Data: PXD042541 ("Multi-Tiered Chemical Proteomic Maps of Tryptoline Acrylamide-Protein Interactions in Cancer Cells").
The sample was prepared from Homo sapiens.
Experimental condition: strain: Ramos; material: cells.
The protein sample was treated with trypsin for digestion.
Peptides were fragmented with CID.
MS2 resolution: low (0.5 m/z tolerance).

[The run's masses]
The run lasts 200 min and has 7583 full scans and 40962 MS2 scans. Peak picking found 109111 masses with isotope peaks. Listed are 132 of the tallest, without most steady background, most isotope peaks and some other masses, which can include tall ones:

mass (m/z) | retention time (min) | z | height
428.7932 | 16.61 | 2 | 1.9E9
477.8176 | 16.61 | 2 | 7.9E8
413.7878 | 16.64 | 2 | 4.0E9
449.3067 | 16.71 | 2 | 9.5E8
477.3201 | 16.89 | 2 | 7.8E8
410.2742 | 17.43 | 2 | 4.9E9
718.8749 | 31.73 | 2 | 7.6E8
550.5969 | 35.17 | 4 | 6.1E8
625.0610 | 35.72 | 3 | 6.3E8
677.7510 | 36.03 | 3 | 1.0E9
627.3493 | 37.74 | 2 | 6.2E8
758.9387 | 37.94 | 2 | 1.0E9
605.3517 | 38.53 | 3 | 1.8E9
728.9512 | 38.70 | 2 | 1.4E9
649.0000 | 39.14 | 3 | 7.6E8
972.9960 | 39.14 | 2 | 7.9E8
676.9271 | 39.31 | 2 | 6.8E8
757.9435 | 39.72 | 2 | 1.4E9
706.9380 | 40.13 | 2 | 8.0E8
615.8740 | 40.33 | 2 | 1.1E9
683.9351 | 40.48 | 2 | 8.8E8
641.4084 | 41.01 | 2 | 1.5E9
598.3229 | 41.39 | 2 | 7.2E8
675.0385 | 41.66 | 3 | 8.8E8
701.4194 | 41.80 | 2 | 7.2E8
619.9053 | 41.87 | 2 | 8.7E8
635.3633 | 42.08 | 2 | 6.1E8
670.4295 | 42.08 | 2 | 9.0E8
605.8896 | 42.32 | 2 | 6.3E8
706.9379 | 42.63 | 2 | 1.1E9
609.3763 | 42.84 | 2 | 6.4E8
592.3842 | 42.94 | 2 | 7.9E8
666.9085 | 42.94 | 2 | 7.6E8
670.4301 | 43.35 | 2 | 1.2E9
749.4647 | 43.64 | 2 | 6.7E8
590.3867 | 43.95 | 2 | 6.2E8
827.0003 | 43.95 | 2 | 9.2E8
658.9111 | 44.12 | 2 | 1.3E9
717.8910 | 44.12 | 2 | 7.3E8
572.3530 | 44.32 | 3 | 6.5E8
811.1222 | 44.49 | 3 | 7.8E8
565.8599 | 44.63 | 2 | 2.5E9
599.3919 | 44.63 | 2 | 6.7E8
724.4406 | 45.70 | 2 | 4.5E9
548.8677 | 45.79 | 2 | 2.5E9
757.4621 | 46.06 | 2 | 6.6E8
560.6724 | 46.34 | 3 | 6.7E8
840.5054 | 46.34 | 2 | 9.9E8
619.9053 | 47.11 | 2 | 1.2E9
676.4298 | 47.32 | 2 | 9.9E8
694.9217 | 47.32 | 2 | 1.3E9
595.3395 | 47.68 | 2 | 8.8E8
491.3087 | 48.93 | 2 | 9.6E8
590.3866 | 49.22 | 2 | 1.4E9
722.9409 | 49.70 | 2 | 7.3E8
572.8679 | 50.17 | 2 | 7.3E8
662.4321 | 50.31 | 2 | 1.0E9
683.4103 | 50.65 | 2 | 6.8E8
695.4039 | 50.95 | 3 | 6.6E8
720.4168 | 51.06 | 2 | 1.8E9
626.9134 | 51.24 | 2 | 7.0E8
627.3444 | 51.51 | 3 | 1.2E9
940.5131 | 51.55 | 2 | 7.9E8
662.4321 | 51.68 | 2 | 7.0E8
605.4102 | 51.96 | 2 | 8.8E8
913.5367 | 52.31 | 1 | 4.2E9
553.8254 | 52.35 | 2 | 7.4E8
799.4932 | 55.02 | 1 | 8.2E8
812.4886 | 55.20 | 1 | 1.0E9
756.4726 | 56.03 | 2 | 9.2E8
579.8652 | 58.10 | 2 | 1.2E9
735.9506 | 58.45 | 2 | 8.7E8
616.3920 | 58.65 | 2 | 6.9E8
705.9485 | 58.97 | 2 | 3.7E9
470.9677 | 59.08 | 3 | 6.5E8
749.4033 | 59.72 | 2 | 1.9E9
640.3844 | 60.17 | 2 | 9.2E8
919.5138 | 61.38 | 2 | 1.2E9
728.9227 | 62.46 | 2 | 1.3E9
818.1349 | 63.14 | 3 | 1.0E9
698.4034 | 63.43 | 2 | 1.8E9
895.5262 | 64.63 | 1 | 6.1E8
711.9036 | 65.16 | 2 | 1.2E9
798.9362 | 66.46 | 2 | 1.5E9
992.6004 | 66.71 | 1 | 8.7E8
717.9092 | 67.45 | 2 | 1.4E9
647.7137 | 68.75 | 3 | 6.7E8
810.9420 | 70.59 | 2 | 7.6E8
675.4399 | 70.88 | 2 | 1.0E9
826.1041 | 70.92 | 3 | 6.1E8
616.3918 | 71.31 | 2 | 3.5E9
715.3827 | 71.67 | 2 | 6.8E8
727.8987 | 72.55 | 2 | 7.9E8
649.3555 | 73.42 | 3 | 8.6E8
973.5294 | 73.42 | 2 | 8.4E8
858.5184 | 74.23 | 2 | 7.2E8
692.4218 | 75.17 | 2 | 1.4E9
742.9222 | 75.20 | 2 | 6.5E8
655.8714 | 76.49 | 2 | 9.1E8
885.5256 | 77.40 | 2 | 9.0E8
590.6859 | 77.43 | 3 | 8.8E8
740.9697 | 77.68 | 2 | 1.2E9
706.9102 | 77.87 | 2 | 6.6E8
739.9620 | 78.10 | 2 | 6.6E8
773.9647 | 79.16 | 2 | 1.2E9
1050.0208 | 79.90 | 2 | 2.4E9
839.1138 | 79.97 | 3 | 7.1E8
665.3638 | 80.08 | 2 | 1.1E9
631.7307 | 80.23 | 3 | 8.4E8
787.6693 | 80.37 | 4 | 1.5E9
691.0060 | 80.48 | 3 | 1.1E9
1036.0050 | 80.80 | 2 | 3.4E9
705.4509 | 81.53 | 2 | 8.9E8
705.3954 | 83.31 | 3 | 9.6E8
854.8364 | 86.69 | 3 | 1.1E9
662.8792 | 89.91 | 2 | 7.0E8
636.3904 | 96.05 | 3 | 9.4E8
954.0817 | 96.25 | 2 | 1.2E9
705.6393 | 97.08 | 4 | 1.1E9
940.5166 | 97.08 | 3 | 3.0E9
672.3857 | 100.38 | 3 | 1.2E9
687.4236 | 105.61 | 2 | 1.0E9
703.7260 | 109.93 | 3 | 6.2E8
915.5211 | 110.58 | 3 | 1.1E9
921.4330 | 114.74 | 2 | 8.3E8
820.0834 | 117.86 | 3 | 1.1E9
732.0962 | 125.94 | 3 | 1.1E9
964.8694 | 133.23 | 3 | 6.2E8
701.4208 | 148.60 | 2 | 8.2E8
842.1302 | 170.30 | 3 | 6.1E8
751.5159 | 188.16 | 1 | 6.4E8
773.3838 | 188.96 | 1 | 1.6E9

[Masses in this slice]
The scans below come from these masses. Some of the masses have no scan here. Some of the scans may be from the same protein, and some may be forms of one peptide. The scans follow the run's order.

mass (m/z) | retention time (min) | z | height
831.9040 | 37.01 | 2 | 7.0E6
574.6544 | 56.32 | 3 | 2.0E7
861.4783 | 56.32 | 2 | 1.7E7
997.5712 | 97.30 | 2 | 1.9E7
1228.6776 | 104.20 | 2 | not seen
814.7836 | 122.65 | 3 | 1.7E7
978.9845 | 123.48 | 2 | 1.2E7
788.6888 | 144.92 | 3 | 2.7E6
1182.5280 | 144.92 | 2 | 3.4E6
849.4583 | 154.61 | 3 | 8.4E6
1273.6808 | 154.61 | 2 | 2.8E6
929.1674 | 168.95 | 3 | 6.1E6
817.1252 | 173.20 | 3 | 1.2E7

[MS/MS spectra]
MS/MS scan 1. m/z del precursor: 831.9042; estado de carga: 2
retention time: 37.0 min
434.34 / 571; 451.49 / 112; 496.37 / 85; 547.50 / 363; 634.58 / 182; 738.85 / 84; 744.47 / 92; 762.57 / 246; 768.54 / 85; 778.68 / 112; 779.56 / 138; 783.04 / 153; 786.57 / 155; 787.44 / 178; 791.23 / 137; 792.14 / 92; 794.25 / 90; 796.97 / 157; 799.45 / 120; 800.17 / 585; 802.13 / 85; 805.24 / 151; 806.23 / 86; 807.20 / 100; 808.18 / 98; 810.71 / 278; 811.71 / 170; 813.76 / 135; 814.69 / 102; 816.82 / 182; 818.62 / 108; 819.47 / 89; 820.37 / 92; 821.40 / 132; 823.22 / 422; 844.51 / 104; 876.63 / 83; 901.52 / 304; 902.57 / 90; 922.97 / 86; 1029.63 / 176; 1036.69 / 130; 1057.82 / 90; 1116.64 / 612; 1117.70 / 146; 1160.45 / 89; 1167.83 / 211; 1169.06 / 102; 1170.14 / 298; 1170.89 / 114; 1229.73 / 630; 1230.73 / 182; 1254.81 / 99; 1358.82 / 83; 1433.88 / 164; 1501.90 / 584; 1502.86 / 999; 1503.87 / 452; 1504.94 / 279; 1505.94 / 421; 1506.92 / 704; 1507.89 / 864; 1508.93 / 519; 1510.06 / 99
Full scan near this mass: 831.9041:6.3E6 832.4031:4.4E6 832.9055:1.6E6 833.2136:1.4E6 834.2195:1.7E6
Peak labels:
mz,ion
496.37,y4+
787.44,y6+ +C[Carbamidomethyl]M
844.51,y7+ +G
901.52,y8+ +G
451.49,y8++
1029.63,y9+ +Q
1116.64,y10+ +S
1229.73,y11+ +L
434.34,b1+ +[TMTpro]-E
547.50,b2+ +L
634.58,b3+ +S
762.57,b4+ +Q
876.63,b6+ +GG
1036.69,b7+ +C[Carbamidomethyl]
1167.83,b8+ +M
1254.81,b9+ +S
823.22,precursor-H2O++
902.57,y8+ isotope
1117.70,y10+ isotope
1230.73,y11+ isotope
Possible identities:
* [TMTpro]-ELSQGGC[Carbamidomethyl]MSSFR 0.99

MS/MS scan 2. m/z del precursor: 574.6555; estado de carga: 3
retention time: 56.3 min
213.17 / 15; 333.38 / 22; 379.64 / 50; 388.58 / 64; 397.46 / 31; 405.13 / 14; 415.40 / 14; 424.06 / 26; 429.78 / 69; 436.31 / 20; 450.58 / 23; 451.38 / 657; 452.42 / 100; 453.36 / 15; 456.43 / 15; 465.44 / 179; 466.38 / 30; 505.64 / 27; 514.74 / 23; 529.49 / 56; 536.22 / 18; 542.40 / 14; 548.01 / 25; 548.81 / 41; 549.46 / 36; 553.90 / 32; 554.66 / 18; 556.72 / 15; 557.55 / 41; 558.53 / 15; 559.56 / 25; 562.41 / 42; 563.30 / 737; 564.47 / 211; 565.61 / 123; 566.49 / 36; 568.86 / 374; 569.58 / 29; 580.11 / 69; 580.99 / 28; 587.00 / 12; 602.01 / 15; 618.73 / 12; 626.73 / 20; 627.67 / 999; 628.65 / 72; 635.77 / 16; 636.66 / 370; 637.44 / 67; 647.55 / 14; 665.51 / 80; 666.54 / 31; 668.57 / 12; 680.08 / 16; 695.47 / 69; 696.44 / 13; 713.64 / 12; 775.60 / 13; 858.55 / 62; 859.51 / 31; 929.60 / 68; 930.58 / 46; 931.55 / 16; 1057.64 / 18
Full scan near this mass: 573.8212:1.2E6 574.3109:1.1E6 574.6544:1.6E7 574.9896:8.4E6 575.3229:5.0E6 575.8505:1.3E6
Peak labels:
mz,ion
451.38,y1+ +K[TMTpro]
665.51,y3+ +TL
333.38,y3++
397.46,y4++ +Q
695.47,b4+
858.55,b5+ +Y
429.78,b5++
929.60,b6+ +A
465.44,b6++
529.49,b7++ +Q
636.66,b9++ +TL
562.41,b3-H2O+
627.67,b9-H2O++
568.86,precursor-H2O+++
452.42,y1+ isotope
666.54,y3+ isotope
696.44,b4+ isotope
859.51,b5+ isotope
930.58,b6+ isotope
Possible identities:
* [TMTpro]-SMGDYAQTLK[TMTpro] 0.99

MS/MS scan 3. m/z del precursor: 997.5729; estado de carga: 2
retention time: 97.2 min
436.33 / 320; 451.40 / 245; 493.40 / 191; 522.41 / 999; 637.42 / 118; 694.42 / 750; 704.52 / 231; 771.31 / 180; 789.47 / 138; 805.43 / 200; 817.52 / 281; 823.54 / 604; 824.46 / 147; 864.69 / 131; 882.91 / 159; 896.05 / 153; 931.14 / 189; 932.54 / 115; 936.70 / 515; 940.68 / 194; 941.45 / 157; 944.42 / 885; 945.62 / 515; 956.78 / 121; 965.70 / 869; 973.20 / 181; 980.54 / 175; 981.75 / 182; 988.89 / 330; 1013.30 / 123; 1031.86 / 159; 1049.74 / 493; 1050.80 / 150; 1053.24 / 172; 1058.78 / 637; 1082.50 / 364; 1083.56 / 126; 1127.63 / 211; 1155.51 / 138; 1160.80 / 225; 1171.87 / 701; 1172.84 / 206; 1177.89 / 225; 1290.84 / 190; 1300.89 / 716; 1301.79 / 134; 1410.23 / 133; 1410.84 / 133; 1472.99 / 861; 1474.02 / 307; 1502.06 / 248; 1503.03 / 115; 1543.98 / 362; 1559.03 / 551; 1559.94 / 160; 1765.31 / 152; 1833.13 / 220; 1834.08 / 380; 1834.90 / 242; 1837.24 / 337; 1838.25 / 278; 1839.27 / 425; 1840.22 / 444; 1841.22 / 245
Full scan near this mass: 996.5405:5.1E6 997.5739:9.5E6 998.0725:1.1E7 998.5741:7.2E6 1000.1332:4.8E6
Peak labels:
mz,ion
451.40,y1+ +K[TMTpro]
522.41,y2+ +A
637.42,y3+ +D
694.42,y4+ +G
823.54,y5+ +E
936.70,y6+ +I
1049.74,y7+ +L
1177.89,y8+ +Q
1290.84,y9+ +L
1502.06,y11+ +PN
1559.03,y12+ +G
436.33,b1+ +[TMTpro]-M
493.40,b2+ +G
704.52,b4+ +PN
817.52,b5+ +L
1058.78,b7+ +QL
1171.87,b8+ +I
1300.89,b9+ +E
1472.99,b11+ +GD
1543.98,b12+ +A
1160.80,y8-NH3+
771.31,y12-H2O++
988.89,precursor-H2O++
824.46,y5+ isotope
1050.80,y7+ isotope
1172.84,b8+ isotope
1301.79,b9+ isotope
1474.02,b11+ isotope
1503.03,y11+ isotope
1559.94,y12+ isotope
Possible identities:
* [TMTpro]-MGPNLQLIEGDAK[TMTpro] 0.99

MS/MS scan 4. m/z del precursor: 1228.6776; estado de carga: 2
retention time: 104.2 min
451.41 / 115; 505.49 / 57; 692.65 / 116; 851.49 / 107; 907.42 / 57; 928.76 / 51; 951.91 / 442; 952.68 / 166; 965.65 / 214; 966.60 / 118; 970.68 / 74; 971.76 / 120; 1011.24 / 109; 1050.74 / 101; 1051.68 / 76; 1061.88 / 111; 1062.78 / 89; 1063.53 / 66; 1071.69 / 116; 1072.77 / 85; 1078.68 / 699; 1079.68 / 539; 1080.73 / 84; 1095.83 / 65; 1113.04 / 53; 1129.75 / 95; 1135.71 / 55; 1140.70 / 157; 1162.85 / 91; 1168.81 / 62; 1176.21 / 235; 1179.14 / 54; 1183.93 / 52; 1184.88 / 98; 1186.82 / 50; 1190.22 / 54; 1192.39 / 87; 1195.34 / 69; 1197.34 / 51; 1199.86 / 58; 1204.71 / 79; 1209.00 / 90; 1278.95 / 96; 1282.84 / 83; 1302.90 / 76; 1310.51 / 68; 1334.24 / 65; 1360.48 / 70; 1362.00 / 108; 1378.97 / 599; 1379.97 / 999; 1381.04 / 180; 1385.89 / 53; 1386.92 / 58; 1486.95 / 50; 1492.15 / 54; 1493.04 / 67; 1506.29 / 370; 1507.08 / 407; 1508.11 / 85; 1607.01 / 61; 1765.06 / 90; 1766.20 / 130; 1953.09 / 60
Peak labels:
mz,ion
451.41,y1+ +K[TMTpro]
692.65,y3+ +QL
970.68,y5+ +YD
1071.69,y6+ +T
1184.88,y7+ +L
1378.97,y9+ +PP
1492.15,y10+ +L
505.49,b2+ +[TMTpro]-TV
851.49,b5+ +C[Carbamidomethyl]GE
965.65,b6+ +N
1078.68,b7+ +L
1385.89,b10+ +PPL
1486.95,b11+ +T
1765.06,b13+ +YD
1050.74,a7+
966.60,b6+ isotope
1072.77,y6+ isotope
1079.68,b7+ isotope
Possible identities:
* [TMTpro]-TVC[Carbamidomethyl]GENLPPLTYDQLK[TMTpro] 0.99

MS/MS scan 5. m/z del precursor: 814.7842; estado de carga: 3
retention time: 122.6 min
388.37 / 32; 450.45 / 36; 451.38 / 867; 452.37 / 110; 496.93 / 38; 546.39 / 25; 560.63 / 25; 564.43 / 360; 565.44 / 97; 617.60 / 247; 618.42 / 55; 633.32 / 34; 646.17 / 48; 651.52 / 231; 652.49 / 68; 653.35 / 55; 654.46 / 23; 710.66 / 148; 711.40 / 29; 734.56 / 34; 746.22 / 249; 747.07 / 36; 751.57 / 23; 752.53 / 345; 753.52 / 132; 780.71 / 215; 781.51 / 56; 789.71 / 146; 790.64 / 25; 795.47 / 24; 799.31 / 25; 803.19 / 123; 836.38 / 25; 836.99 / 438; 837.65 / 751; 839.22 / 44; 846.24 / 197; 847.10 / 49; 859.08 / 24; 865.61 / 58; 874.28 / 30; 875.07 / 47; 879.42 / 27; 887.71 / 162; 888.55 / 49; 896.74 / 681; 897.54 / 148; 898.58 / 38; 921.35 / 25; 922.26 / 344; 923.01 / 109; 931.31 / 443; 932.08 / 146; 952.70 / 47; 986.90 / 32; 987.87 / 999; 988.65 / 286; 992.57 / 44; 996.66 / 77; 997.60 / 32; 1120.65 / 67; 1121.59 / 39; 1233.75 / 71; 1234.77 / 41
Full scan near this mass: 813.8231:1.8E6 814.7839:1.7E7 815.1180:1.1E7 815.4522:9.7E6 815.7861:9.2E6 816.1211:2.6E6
Peak labels:
mz,ion
451.38,y1+ +K[TMTpro]
564.43,y2+ +L
651.52,y3+ +S
752.53,y4+ +T
865.61,y5+ +I
952.70,y6+ +S
879.42,b5+
992.57,b6+ +L
1120.65,b7+ +Q
1233.75,b8+ +I
617.60,b8++
710.66,b10++ +GE
746.22,b11++ +A
789.71,b12++ +S
846.24,b13++ +I
896.74,b14++ +T
996.66,b16++ +SL
734.56,y4-H2O+
780.71,b12-H2O++
836.99,b13-H2O++
887.71,b14-H2O++
931.31,b15-H2O++
987.87,b16-H2O++
452.37,y1+ isotope
565.44,y2+ isotope
652.49,y3+ isotope
753.52,y4+ isotope
1121.59,b7+ isotope
1234.77,b8+ isotope
Possible identities:
* [TMTpro]-MGC[Carbamidomethyl]PELQIGEASITSLK[TMTpro] 0.99

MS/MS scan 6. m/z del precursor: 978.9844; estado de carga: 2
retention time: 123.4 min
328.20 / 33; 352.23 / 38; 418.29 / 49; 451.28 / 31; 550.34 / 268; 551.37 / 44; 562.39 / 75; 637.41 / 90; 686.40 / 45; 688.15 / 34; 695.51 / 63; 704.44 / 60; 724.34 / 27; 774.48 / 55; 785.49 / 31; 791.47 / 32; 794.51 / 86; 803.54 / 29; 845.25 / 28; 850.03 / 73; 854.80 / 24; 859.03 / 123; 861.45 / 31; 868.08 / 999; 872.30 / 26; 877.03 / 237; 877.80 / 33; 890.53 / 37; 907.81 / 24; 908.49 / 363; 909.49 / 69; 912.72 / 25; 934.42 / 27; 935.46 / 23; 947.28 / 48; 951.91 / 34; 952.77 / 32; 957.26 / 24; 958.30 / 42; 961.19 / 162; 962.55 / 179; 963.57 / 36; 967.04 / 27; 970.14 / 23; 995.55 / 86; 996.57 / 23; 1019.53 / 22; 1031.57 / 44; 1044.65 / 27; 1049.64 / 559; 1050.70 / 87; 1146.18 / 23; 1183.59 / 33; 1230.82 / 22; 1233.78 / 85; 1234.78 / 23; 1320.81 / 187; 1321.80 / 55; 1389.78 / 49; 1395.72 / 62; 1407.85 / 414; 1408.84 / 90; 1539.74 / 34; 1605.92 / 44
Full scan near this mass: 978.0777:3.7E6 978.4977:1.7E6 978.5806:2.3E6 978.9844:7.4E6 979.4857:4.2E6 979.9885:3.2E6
Peak labels:
mz,ion
352.23,y2+ +FW
550.34,y4+ +PT
637.41,y5+ +S
724.34,y6+ +S
908.49,y8+ +PS
995.55,y9+ +S
1183.59,y11+ +ST
1395.72,y13+ +PD
1539.74,y15+ +GS
418.29,b1+ +[TMTpro]-L
562.39,b3+ +GS
774.48,b5+ +PD
861.45,b6+ +S
962.55,b7+ +T
1049.64,b8+ +S
1233.78,b10+ +PS
1320.81,b11+ +S
1407.85,b12+ +S
1605.92,b14+ +PT
794.51,y7-NH3+
890.53,y8-H2O+
1031.57,b8-H2O+
1389.78,b12-H2O+
970.14,precursor-H2O++
551.37,y4+ isotope
909.49,y8+ isotope
963.57,b7+ isotope
996.57,y9+ isotope
1050.70,b8+ isotope
1234.78,b10+ isotope
1321.80,b11+ isotope
1408.84,b12+ isotope
Possible identities:
* [TMTpro]-LGSPDSTSPSSSPTFW 0.99

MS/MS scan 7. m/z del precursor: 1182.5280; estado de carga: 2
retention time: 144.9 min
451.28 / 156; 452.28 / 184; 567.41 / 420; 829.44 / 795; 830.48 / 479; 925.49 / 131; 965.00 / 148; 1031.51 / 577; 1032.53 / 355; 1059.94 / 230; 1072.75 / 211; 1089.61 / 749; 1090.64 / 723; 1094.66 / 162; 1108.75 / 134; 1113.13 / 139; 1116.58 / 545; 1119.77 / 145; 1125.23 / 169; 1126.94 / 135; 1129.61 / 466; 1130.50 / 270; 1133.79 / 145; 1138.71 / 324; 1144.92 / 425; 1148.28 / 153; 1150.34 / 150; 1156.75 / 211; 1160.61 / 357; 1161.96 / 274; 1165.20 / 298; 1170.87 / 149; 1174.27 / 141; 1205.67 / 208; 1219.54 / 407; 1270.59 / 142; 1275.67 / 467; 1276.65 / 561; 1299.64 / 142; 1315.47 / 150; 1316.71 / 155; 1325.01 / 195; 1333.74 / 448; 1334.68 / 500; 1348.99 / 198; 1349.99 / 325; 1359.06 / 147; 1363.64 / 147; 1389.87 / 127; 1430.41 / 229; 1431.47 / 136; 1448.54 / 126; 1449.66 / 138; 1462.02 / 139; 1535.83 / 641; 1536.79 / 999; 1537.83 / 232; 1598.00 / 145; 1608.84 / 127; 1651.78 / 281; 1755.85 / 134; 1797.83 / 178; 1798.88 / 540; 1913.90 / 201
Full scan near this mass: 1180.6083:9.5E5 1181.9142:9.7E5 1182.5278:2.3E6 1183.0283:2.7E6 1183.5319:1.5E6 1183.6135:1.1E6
Peak labels:
mz,ion
1089.61,y9+
1333.74,y11+ +ED
1535.83,y13+ +SD
1797.83,y15+ +FD
452.28,b1+ +[TMTpro]-F
567.41,b2+ +D
829.44,b4+ +FD
1031.51,b6+ +SD
1160.61,b7+ +E
1275.67,b8+ +D
1536.79,b10+ +FN
925.49,y8-NH3+
1316.71,y11-NH3+
830.48,b4+ isotope
1032.53,b6+ isotope
1537.83,b10+ isotope
Possible identities:
* [TMTpro]-FDFDSDEDFNAFFNSSR 0.99

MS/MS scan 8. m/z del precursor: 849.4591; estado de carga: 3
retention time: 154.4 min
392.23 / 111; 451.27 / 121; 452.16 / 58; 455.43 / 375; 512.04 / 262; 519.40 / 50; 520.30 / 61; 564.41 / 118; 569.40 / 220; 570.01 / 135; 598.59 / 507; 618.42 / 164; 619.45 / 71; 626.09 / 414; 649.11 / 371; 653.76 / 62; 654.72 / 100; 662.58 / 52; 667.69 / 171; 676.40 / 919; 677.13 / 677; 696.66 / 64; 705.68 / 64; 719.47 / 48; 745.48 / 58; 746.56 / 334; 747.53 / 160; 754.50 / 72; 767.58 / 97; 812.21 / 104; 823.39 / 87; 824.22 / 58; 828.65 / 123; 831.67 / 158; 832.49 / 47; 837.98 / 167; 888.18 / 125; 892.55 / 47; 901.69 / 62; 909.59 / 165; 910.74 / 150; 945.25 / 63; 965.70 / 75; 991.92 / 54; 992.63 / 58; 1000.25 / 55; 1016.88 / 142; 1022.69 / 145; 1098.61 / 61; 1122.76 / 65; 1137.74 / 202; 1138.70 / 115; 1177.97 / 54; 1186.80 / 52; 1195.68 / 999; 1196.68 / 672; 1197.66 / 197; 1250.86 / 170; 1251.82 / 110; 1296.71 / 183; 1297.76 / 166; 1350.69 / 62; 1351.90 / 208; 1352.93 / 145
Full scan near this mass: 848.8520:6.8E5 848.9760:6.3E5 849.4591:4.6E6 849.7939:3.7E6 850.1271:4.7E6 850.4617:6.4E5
Peak labels:
mz,ion
451.27,y3+ +FER
564.41,y4+ +L
1098.61,y8+
1195.68,y9+ +P
598.59,y9++
1296.71,y10+ +T
649.11,y10++
705.68,y11++ +L
519.40,b2+ +[TMTpro]-TI
618.42,b3+ +V
746.56,b4+ +Q
909.59,b5+ +Y
455.43,b5++
1022.69,b6+ +L
512.04,b6++
1137.74,b7+ +D
569.40,b7++
1250.86,b8+ +L
626.09,b8++
1351.90,b9+ +T
676.40,b9++
1186.80,b17++
667.69,b9-H2O++
619.45,b3+ isotope
747.53,b4+ isotope
1138.70,b7+ isotope
1196.68,y9+ isotope
1251.82,b8+ isotope
1297.76,y10+ isotope
1352.93,b9+ isotope
Possible identities:
* [TMTpro]-TIVQYLDLTPNQEYLFER 0.99

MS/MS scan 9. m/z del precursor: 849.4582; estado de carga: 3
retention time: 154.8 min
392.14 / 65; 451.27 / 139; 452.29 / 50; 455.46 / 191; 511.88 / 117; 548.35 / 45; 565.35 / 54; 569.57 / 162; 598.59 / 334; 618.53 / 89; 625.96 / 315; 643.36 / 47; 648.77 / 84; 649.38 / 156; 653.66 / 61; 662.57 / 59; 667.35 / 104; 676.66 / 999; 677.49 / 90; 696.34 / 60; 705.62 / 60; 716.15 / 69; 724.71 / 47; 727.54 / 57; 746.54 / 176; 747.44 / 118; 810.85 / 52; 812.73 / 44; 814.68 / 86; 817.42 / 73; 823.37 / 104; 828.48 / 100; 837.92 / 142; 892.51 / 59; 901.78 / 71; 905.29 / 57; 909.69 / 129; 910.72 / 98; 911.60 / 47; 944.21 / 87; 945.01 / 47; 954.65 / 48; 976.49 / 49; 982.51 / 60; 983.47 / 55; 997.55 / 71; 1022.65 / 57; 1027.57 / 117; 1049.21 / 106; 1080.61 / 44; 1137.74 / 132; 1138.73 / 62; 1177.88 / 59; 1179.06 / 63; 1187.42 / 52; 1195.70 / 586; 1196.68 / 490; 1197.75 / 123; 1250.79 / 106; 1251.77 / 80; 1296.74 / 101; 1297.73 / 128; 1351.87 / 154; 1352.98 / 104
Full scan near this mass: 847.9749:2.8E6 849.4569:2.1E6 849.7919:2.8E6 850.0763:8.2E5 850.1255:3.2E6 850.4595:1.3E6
Same precursor as scan 8 and at about the same time. The peaks in common include that scan's b9+, b9++, y3+, y9+, y9++, y10+, y10++ and y11++.
Peak labels:
mz,ion
451.27,y3+ +FER
727.54,y5+ +YL
1195.70,y9+
598.59,y9++
1296.74,y10+ +T
648.77,y10++
705.62,y11++ +L
618.53,b3+ +[TMTpro]-TIV
746.54,b4+ +Q
909.69,b5+ +Y
455.46,b5++
1022.65,b6+ +L
511.88,b6++
1137.74,b7+ +D
569.57,b7++
1250.79,b8+ +L
625.96,b8++
1351.87,b9+ +T
676.66,b9++
1080.61,y8-H2O+
716.15,b10-H2O++
1177.88,b17-H2O++
452.29,y3+ isotope
1138.73,b7+ isotope
1196.68,y9+ isotope
1251.77,b8+ isotope
1352.98,b9+ isotope
Possible identities:
* [TMTpro]-TIVQYLDLTPNQEYLFER 0.99

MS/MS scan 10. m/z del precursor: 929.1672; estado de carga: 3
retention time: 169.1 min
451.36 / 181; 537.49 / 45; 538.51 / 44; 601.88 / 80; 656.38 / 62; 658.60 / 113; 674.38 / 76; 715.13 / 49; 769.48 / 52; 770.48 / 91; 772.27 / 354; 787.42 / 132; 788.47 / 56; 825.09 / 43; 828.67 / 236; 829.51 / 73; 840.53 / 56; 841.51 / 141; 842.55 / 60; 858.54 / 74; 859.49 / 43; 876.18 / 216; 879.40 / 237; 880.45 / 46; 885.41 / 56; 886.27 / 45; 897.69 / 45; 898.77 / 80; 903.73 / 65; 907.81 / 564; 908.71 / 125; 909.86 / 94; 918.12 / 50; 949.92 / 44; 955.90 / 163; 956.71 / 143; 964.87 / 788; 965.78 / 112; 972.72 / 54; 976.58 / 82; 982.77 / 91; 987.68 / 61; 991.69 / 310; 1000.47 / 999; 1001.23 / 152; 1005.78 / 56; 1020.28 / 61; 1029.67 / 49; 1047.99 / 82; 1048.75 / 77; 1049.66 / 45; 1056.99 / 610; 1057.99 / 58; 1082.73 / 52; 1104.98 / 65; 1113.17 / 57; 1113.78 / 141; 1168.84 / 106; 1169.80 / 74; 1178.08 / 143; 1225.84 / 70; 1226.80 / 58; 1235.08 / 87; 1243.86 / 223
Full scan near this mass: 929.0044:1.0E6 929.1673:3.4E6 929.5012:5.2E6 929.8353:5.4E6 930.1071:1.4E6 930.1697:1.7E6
Peak labels:
mz,ion
451.36,y1+ +K[TMTpro]
601.88,y7++
658.60,y8++ +L
772.27,y10++ +NI
828.67,y11++ +L
879.40,y12++ +T
907.81,y13++ +G
964.87,y14++ +N
1000.47,y15++ +A
1056.99,y16++ +I
1113.17,y17++ +L
1178.08,y18++ +E
674.38,b6+
787.42,b7+ +I
858.54,b8+ +A
1029.67,b10+ +NG
898.77,y13-H2O++
656.38,b6-H2O+
769.48,b7-H2O+
770.48,b7-NH3+
840.53,b8-H2O+
841.51,b8-NH3+
788.47,b7+ isotope
842.55,b8-NH3+ isotope
859.49,b8+ isotope
Possible identities:
* NSVMELIANGTLNILEEENHIK[TMTpro] 0.99

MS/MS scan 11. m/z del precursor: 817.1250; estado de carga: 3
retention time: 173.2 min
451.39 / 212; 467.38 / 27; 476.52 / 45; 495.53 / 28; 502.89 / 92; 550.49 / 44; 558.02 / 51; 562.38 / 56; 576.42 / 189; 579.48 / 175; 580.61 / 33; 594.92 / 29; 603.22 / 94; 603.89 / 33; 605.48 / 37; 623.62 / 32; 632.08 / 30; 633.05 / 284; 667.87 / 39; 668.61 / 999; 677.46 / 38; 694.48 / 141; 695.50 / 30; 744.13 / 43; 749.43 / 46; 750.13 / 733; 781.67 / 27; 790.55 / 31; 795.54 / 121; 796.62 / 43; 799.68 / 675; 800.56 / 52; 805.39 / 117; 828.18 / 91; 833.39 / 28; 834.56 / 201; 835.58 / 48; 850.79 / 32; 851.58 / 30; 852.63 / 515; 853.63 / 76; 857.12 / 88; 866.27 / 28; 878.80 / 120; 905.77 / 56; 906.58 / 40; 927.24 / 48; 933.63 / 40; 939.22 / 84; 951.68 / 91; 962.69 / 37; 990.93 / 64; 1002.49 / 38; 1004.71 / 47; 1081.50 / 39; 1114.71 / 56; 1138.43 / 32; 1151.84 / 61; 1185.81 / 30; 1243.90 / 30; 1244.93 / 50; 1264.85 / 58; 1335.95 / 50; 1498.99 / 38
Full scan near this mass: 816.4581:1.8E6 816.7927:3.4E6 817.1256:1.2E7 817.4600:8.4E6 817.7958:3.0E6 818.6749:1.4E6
Peak labels:
mz,ion
451.39,y1+ +K[TMTpro]
579.48,y2+ +Q
694.48,y3+ +D
795.54,y4+ +T
852.63,y5+ +G
951.68,y6+ +V
476.52,y6++
1114.71,y7+ +Y
558.02,y7++
1185.81,y8+ +A
866.27,y13++
1004.71,b7+
502.89,b7++
1151.84,b8+ +F
1264.85,b9+ +I
633.05,b9++
1335.95,b10+ +A
668.61,b10++
1498.99,b11+ +Y
750.13,b11++
799.68,b12++ +V
828.18,b13++ +G
878.80,b14++ +T
677.46,y3-NH3+
834.56,y5-H2O+
857.12,y13-H2O++
576.42,b8++ or a3+
580.61,y2+ isotope
695.50,y3+ isotope
796.62,y4+ isotope
853.63,y5+ isotope
Possible identities:
* [TMTpro]-VLSDVDAFIAYVGTDQK[TMTpro] 0.99

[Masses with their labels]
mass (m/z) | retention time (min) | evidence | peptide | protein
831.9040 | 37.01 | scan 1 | [TMTpro]-ELSQGGC[Carbamidomethyl]MSSFR | TMEM209
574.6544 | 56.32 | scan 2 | [TMTpro]-SMGDYAQTLK[TMTpro] | TMEM209
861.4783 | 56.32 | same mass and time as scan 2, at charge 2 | [TMTpro]-SMGDYAQTLK[TMTpro] | TMEM209
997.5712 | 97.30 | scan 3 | [TMTpro]-MGPNLQLIEGDAK[TMTpro] | COG4
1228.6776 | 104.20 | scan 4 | [TMTpro]-TVC[Carbamidomethyl]GENLPPLTYDQLK[TMTpro] | CYP51A1
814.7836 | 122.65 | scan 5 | [TMTpro]-MGC[Carbamidomethyl]PELQIGEASITSLK[TMTpro] | TMEM209
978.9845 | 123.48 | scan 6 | [TMTpro]-LGSPDSTSPSSSPTFW | TMEM209
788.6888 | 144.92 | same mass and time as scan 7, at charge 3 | [TMTpro]-FDFDSDEDFNAFFNSSR | XPO5
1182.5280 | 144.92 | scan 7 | [TMTpro]-FDFDSDEDFNAFFNSSR | XPO5
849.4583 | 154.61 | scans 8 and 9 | [TMTpro]-TIVQYLDLTPNQEYLFER | TMEM209
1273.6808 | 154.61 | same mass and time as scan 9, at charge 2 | [TMTpro]-TIVQYLDLTPNQEYLFER | TMEM209
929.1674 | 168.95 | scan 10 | NSVMELIANGTLNILEEENHIK[TMTpro] | XPO5
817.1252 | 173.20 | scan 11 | [TMTpro]-VLSDVDAFIAYVGTDQK[TMTpro] | XPO5

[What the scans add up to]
- Scans 1, 2, 5, 6, 8 and 9: 5 peptides of Transmembrane protein 209 (TMEM209, Q96SK2). These scans cover residues 258-273, 278-287, 365-381, 396-413 and 416-427 of its 561 residues.
- Scans 7, 10 and 11: 3 peptides of Exportin-5 (XPO5, Q9HAV4). These scans cover residues 92-113, 424-440 and 688-704 of its 1204 residues.